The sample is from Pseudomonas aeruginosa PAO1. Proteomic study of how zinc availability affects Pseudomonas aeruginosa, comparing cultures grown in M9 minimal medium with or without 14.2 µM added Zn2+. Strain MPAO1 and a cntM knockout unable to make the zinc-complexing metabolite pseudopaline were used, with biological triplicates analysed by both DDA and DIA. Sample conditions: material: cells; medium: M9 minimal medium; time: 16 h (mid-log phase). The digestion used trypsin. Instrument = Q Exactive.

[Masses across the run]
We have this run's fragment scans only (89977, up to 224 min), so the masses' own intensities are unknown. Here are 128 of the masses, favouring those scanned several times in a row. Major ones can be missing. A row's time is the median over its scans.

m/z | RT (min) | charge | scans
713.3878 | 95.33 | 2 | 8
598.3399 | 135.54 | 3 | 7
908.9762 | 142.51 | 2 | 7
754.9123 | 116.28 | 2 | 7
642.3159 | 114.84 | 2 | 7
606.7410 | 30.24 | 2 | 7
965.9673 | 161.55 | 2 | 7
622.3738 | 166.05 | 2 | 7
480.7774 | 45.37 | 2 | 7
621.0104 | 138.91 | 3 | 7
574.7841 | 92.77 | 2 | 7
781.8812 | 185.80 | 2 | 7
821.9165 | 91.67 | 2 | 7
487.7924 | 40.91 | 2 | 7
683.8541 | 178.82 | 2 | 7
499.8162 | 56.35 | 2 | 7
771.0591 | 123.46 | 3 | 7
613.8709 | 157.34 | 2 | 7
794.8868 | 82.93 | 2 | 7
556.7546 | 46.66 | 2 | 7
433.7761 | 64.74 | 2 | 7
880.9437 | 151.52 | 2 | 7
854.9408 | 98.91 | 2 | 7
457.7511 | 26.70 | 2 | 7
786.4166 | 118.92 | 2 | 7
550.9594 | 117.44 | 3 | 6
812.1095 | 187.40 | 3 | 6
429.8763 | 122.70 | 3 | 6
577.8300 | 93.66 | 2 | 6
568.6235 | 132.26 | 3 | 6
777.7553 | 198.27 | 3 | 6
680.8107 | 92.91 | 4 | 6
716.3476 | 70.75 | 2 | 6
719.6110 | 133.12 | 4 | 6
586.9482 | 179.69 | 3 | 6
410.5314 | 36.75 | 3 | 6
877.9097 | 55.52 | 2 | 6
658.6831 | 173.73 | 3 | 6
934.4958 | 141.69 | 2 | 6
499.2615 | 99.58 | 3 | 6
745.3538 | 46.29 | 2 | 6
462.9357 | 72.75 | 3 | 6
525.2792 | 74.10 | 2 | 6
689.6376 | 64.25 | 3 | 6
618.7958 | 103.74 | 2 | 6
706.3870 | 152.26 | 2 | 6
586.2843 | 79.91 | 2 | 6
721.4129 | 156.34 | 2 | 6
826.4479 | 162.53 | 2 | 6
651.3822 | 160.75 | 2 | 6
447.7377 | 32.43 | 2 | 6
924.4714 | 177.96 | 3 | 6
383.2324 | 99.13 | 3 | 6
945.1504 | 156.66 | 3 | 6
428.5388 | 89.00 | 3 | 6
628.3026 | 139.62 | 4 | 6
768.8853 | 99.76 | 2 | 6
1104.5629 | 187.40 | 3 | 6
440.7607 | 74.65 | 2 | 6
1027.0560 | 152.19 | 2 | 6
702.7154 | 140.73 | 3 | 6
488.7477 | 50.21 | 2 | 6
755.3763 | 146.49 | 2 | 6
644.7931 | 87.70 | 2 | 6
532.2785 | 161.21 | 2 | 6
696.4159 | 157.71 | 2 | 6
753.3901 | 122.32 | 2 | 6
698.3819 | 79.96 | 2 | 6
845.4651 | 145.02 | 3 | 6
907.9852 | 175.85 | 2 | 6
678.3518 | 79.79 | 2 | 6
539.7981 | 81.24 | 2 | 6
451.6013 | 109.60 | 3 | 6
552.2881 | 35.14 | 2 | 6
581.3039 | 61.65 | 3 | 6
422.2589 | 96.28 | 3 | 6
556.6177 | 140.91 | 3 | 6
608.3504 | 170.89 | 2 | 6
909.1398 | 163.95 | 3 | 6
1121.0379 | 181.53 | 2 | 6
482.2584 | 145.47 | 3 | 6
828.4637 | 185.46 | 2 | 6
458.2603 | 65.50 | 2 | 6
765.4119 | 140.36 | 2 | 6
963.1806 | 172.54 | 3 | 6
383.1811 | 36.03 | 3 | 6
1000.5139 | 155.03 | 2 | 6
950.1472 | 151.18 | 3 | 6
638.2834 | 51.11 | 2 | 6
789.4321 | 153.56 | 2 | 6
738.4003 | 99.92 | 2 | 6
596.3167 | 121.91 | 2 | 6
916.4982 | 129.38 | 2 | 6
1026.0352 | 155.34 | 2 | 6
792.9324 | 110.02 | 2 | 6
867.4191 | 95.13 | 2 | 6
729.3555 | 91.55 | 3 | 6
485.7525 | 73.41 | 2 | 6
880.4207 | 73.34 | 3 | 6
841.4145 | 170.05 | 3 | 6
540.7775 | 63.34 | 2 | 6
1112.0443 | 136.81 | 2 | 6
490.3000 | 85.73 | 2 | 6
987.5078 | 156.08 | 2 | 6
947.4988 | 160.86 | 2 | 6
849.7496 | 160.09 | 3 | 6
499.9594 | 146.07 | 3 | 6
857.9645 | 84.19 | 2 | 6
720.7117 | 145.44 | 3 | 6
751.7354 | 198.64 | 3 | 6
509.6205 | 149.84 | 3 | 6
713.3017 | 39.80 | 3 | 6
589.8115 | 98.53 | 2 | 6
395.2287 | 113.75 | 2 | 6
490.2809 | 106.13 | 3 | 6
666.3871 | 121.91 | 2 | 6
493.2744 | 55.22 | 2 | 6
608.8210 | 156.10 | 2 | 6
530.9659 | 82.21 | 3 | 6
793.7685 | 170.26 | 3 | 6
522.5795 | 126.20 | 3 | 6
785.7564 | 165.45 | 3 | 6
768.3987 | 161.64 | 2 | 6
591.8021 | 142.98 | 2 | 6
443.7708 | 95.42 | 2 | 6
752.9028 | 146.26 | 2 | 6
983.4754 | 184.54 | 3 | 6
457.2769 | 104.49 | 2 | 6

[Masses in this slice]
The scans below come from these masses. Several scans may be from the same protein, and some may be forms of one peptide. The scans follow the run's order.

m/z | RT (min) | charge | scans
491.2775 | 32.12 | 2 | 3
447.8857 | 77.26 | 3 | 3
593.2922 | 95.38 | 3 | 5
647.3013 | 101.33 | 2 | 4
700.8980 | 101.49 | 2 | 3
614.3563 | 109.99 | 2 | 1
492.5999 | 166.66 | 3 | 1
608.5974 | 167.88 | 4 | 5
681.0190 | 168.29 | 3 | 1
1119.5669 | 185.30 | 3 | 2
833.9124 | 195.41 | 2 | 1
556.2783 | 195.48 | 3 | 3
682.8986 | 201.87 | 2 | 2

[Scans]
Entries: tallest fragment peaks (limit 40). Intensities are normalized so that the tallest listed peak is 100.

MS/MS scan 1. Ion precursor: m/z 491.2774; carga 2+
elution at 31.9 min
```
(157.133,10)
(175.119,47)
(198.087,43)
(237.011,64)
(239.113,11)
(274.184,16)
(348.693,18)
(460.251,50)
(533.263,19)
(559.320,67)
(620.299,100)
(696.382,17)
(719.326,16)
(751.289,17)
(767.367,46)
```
Explained peaks: y5 at 559.320, y4 at 460.251, y1 at 175.119, y6++ at 348.693, y6 at 696.382, y2 at 274.184, TH internal at 239.113, a2 at 157.133
Assignment: LATHVGEVR
Assignment confidence: secure
Source protein: YicC family protein (PA5335, Q9HTM3)

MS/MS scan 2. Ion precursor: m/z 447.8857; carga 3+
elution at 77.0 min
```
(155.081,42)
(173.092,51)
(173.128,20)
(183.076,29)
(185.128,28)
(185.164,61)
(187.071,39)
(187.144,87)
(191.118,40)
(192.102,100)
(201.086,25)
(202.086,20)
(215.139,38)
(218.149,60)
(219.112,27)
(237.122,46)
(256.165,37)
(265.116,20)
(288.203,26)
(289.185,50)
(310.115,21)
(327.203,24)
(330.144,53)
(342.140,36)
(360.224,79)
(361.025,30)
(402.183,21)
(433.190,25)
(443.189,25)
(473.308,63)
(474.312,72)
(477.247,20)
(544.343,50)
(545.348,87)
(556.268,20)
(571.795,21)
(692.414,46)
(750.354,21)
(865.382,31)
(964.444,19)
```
Explained peaks: a2 at 237.122, y2-H2O at 187.071, y3 at 342.140, y8 at 865.382, y4 at 443.189, y8++ at 433.190, y7 at 750.354, y5 at 556.268, b2 at 265.116, y9 at 964.444
Assignment: YTLVDGHLTHEG
Assignment confidence: secure
Source protein: Dihydroorotase-like protein (pyrC', Q51551)

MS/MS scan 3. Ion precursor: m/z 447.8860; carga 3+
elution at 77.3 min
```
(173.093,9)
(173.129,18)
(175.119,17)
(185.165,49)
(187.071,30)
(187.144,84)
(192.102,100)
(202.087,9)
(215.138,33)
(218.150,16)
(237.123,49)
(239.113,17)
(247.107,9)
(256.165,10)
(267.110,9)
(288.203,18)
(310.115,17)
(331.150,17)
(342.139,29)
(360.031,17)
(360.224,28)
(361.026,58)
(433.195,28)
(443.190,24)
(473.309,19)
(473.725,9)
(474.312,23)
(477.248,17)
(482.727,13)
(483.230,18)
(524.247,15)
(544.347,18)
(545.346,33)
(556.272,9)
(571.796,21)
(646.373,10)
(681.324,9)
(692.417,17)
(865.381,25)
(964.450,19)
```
The same precursor as scan 2 and at about the same time. Shared peaks include scan 2's y3, y4, y5, y8, y8++ and y9.
Explained peaks: a2 at 237.123, y2-H2O at 187.071, y3 at 342.139, y8++ at 433.195, y8 at 865.381, y4 at 443.190, y9 at 964.450, DGH internal at 310.115, y9++ at 482.727, y5 at 556.272, y9-H2O++ at 473.725, b2-H2O at 247.107
Assignment: YTLVDGHLTHEG
Assignment confidence: probable
Source protein: Dihydroorotase-like protein (pyrC', Q51551)

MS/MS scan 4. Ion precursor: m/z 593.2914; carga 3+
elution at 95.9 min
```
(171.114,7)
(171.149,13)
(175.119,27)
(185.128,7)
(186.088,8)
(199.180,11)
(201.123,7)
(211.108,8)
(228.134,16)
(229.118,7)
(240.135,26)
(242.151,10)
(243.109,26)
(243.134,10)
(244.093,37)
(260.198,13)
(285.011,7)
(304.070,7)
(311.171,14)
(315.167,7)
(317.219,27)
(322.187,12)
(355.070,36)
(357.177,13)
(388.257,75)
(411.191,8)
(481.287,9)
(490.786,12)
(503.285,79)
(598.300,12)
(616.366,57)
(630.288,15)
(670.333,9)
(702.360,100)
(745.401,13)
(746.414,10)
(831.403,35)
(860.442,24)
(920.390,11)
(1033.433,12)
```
Explained peaks: y5 at 503.285, y4 at 388.257, y6 at 616.366, DAG internal at 244.093, y3 at 317.219, y8 at 860.442, b2 at 228.134, y2 at 260.198, y7 at 745.401, b3 at 357.177, AGI internal at 242.151, b2-NH3 at 211.108, EKG internal at 315.167
Assignment: INEKGDFNDEIDAGIK
Assignment confidence: secure
Source protein: ATP synthase subunit alpha (atpA, Q9HT18)

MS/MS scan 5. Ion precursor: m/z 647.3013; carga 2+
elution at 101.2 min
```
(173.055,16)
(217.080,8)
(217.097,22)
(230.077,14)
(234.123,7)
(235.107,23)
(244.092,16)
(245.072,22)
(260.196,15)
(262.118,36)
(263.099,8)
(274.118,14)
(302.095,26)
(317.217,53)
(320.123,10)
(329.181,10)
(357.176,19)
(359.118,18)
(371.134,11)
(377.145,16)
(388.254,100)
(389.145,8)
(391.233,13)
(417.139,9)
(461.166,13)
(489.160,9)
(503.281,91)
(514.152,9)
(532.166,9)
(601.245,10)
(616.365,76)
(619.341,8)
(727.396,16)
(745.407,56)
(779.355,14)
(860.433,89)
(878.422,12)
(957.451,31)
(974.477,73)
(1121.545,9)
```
Against scan 4, this peptide measures about 484.26 Da lighter. Recurring here: that scan's y2, y3, y4, y5, y6, y7 and y8.
Explained peaks: y4 at 388.254, y5 at 503.281, y8 at 860.433, y6 at 616.365, y9 at 974.477, y7 at 745.407, y3 at 317.217, FN internal at 262.118, y9-NH3 at 957.451, IDAG internal at 357.176, NDE internal at 359.118, DFN internal at 377.145, b2 at 173.055, DAG internal at 244.092, y7-H2O at 727.396, y2 at 260.196, ND internal at 230.077, b3 at 320.123, b4-NH3 at 417.139, b5-NH3 at 532.166, y10 at 1121.545, FN-CO internal at 234.123
Assignment: GDFNDEIDAGIK
Assignment confidence: secure
Source protein: ATP synthase subunit alpha (atpA, Q9HT18)

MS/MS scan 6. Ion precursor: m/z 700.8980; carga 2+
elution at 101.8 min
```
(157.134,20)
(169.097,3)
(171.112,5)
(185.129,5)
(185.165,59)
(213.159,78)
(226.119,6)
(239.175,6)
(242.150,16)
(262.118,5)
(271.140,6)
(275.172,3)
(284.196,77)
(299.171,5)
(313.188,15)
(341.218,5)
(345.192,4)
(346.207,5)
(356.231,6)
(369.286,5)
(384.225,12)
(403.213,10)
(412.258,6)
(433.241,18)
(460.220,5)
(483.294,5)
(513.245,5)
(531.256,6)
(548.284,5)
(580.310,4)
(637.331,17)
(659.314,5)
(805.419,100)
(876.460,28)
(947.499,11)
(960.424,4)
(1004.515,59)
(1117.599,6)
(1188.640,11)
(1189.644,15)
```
Explained peaks: y8 at 805.419, b2 at 213.159, b3 at 284.196, y11 at 1004.515, a2 at 185.165, y9 at 876.460, AI-CO internal at 157.134, y4 at 433.241, y6 at 637.331, AIG internal at 242.150, AIGA internal at 313.188, y13 isotope at 1189.644, y10 at 947.499, y13 at 1188.640, y8++ at 403.213, PAG internal at 226.119, y12 at 1117.599, PAGFSA internal at 531.256, VAIG internal at 341.218, y3 at 346.207, AI internal at 185.129, VA internal at 171.112, PAGFS internal at 460.220, y5 at 580.310, AP internal at 169.097, y2 at 275.172
Assignment: IVAIGAAPAGFSAQK
Assignment confidence: secure
Source protein: Dihydroorotase-like protein (pyrC', Q51551)

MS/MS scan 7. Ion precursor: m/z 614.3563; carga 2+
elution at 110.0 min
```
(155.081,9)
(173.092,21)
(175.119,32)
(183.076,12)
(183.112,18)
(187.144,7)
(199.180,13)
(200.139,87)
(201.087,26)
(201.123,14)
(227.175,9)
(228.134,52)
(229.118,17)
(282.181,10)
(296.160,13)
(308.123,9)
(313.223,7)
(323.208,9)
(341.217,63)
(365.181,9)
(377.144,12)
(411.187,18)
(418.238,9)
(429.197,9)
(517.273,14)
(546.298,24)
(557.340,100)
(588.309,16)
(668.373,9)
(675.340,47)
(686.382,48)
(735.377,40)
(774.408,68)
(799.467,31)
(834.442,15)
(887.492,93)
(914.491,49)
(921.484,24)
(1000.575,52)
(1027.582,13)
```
Explained peaks: y8 at 887.492, a2 at 200.139, y7 at 774.408, b3 at 341.217, b2 at 228.134, y9 at 1000.575, y6 at 675.340, y1 at 175.119, y5 at 546.298, VE internal at 229.118, VE-CO internal at 201.123, LL-CO internal at 199.180, LL internal at 227.175, b3-H2O at 323.208, y4 at 418.238, a3 at 313.223
Assignment: NLLLVEQSGVR
Assignment confidence: secure
Source protein: Dihydroorotase-like protein (pyrC', Q51551)
Another precursor seems to contribute: EALDIEPTLAR (2+, m/z 614.33): b2 at 201.087, b4 at 429.197, y5 at 557.340, y6 at 686.382, y7 at 799.467, y8 at 914.491, y9 at 1027.582

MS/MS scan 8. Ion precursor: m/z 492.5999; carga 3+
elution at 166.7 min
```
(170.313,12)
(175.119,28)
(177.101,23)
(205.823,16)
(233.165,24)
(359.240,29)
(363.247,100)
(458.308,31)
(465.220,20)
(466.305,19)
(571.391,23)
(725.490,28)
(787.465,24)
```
Explained peaks: y4 at 458.308, y3 at 359.240, y1 at 175.119, y7 at 787.465, a2 at 177.101, y5 at 571.391
Assignment: GFGGEQLSELVALR
Assignment confidence: probable
Source protein: Dihydroorotase-like protein (pyrC', Q51551)

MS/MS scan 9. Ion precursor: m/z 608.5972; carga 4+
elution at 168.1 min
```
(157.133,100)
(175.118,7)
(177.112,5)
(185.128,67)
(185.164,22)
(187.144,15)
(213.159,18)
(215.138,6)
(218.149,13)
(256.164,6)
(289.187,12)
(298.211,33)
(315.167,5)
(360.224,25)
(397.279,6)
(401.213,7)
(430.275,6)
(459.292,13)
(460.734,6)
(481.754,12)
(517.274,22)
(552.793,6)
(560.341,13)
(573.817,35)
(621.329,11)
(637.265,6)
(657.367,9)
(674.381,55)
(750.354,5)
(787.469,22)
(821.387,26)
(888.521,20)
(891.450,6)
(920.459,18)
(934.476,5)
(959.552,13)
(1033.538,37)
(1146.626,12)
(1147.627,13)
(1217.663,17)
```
Explained peaks: a2 at 157.133, b2 at 185.128, y7 at 674.381, b11++ at 573.817, b3 at 298.211, y4 at 360.224, LV-CO internal at 185.164, y8 at 787.469, y9 at 888.521, LV internal at 213.159, b12 at 1217.663, TL-CO internal at 187.144, y2 at 218.149, y10 at 959.552, y5 at 459.292, y6 at 560.341, b11 isotope at 1147.627, y3 at 289.187, b11 at 1146.626, AAL internal at 256.164, TL internal at 215.138, b4 at 397.279, NTV internal at 315.167
Assignment: AILVIAEHNNAALAAATLNTVAAAK
Assignment confidence: secure
Source protein: Electron transfer flavoprotein subunit alpha (etfA, Q9HZP7)

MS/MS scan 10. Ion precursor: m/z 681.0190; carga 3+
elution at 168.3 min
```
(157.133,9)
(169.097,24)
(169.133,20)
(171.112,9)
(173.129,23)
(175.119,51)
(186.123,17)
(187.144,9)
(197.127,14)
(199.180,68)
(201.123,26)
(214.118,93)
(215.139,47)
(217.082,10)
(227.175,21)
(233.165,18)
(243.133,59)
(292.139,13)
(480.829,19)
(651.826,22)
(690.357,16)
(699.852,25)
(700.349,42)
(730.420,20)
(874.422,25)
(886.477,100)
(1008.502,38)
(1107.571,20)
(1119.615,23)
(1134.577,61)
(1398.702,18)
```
Explained peaks: -
Assignment: unidentified

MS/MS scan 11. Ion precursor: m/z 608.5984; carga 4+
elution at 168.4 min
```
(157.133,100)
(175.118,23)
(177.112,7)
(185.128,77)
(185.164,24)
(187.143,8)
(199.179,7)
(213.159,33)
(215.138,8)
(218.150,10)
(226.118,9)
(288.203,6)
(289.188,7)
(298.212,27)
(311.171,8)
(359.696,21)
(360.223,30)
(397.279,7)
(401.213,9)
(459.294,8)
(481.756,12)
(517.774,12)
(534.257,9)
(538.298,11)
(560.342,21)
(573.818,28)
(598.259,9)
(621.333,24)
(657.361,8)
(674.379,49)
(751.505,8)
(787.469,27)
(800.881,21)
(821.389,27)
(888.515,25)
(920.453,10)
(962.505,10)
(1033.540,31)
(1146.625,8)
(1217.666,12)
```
Same precursor as scan 9 and at about the same time. Shared peaks include scan 9's y2, y3, y4, y5, y6, y7, y8 and y9.
Explained peaks: a2 at 157.133, b2 at 185.128, y7 at 674.379, LV internal at 213.159, y4 at 360.223, b11++ at 573.818, b3 at 298.212, y8 at 787.469, y9 at 888.515, LV-CO internal at 185.164, y6 at 560.342, b12 at 1217.666, b10++ at 538.298, y2 at 218.150, TL internal at 215.138, y5 at 459.294, b11 at 1146.625, y7-NH3 at 657.361, TL-CO internal at 187.143, y3 at 289.188, b4 at 397.279
Assignment: AILVIAEHNNAALAAATLNTVAAAK
Assignment confidence: secure
Source protein: Electron transfer flavoprotein subunit alpha (etfA, Q9HZP7)

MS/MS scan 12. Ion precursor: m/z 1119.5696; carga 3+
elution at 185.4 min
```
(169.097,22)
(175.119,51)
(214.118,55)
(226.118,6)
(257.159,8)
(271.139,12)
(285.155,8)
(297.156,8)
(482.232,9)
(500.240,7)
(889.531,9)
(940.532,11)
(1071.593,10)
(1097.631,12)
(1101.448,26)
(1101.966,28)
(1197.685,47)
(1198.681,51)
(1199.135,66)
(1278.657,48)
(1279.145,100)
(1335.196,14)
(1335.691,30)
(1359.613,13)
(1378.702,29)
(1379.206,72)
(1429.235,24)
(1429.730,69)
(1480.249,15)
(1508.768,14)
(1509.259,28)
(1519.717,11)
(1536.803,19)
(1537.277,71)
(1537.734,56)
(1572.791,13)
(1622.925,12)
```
Explained peaks: y24++ isotope at 1379.206, y25++ isotope at 1429.730, b3 at 214.118, y1 at 175.119, y11 isotope at 1198.681, y22++ at 1278.657, y11 at 1197.685, y23++ isotope at 1335.691, y24++ at 1378.702, y25++ at 1429.235, y23++ at 1335.196, AAAG internal at 271.139, b7-H2O at 482.232, b4 at 285.155, a4 at 257.159, b7 at 500.240
Assignment: AAAAGGTTSLC[+57.0215]C[+57.0215]PPYTRPVLDTPAVAELILDR
Assignment confidence: probable
Source protein: Dihydroorotase-like protein (pyrC', Q51551)

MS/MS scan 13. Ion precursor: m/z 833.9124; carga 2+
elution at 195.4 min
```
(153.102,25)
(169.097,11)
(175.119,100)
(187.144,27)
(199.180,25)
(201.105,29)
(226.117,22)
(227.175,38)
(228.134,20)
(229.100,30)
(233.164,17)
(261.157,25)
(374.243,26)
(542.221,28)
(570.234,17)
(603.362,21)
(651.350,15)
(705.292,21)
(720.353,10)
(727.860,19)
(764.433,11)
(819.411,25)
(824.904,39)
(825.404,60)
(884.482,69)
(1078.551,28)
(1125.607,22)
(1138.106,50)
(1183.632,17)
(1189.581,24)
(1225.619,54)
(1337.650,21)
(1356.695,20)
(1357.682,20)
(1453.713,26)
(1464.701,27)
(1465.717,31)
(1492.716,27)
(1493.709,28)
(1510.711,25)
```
Explained peaks: -
Assignment: not identified

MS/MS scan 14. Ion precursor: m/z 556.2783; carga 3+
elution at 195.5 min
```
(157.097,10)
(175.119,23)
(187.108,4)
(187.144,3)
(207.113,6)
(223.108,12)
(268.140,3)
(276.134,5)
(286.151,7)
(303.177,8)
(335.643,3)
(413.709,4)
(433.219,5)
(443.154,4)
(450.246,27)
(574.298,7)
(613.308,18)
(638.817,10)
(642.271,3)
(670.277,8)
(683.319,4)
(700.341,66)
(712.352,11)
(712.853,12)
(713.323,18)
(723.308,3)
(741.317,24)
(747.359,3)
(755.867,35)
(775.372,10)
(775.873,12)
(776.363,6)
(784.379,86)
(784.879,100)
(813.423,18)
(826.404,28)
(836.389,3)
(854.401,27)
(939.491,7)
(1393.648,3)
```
Explained peaks: y13++ isotope at 784.879, y13++ at 784.379, y5 at 700.341, y12++ at 755.867, a8 at 826.404, b8 at 854.401, y3 at 450.246, b7 at 741.317, y1 at 175.119, y6 at 813.423, a7 at 713.323, y4 at 613.308, y13-NH3++ at 775.873, y11++ isotope at 712.853, y11++ at 712.352, y10++ at 638.817, y13-H2O++ at 775.372, b2 at 157.097, b6 at 670.277, y2 at 303.177, y2-NH3 at 286.151, FQ internal at 276.134, y3-NH3 at 433.219, GSFE[+21.9819] internal at 443.154, y5-NH3 at 683.319, b7-H2O at 723.308, y12-NH3++ at 747.359, b8-H2O at 836.389
Assignment: VGSFEQALISYFQR plus a sodium ion in place of a proton (+21.982 Da), site not determined
Assignment confidence: probable
Source protein: ATP synthase subunit alpha (atpA, Q9HT18)

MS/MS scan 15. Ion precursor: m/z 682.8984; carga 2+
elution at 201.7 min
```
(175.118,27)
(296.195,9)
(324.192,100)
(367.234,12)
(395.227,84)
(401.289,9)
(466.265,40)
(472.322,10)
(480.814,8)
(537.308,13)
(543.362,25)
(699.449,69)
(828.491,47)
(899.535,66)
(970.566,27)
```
Explained peaks: b3 at 324.192, b4 at 395.227, y7 at 699.449, y9 at 899.535, y8 at 828.491, b5 at 466.265, y10 at 970.566, y1 at 175.118, y5 at 543.362, b6 at 537.308, a4 at 367.234, y4 at 472.322, a3 at 296.195, y3 at 401.289
Assignment: [-17.0265]-QLVAAAEGVAALIR
Assignment confidence: secure
Source protein: YicC family protein (PA5335, Q9HTM3)

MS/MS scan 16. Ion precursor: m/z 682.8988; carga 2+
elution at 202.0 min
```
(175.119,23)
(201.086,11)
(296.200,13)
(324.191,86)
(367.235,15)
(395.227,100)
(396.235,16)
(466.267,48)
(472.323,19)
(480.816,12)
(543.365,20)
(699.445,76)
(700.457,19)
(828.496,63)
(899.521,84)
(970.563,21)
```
The same precursor as scan 15 and at about the same time. The peaks in common include that scan's b5, y1, y4, y5, y7, y8, y9 and y10.
Explained peaks: b4 at 395.227, b3 at 324.191, y9 at 899.521, y7 at 699.445, y8 at 828.496, b5 at 466.267, y1 at 175.119, y10 at 970.563, y5 at 543.365, y4 at 472.323, a4 at 367.235, a3 at 296.200, AE internal at 201.086
Assignment: [-17.0265]-QLVAAAEGVAALIR
Assignment confidence: secure
Source protein: YicC family protein (PA5335, Q9HTM3)

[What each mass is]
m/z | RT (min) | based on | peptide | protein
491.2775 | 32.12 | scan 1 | LATHVGEVR | YicC family protein (Q9HTM3)
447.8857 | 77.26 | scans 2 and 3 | YTLVDGHLTHEG | pyrC'
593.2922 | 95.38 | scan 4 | INEKGDFNDEIDAGIK | atpA
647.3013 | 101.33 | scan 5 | GDFNDEIDAGIK | atpA
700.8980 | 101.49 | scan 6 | IVAIGAAPAGFSAQK | pyrC'
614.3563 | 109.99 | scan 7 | NLLLVEQSGVR | pyrC'
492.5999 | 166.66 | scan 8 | GFGGEQLSELVALR | pyrC'
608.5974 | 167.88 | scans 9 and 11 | AILVIAEHNNAALAAATLNTVAAAK | etfA
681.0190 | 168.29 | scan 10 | no label | -
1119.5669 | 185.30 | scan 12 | AAAAGGTTSLC[+57.0215]C[+57.0215]PPYTRPVLDTPAVAELILDR | pyrC'
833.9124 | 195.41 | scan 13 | no label | -
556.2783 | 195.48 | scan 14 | VGSFEQALISYFQR + a sodium ion in place of a proton (+21.982 Da) (site open) | atpA
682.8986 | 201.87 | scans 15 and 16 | [-17.0265]-QLVAAAEGVAALIR | YicC family protein (Q9HTM3)

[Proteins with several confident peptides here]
- Scans 1, 15 and 16: 2 peptides of YicC family protein (PA5335, Q9HTM3). These scans cover residues 86-99 and 221-229 of its 287 residues.
- Scans 2, 3, 6, 7, 8 and 12: 5 peptides of Dihydroorotase-like protein (pyrC', Q51551). These scans cover residues 30-44, 81-112, 130-143, 218-228 and 412-423 of its 423 residues.
- Scans 4, 5 and 14: 3 peptides of ATP synthase subunit alpha (atpA, Q9HT18). These scans cover residues 465-478 and 487-502 of its 514 residues.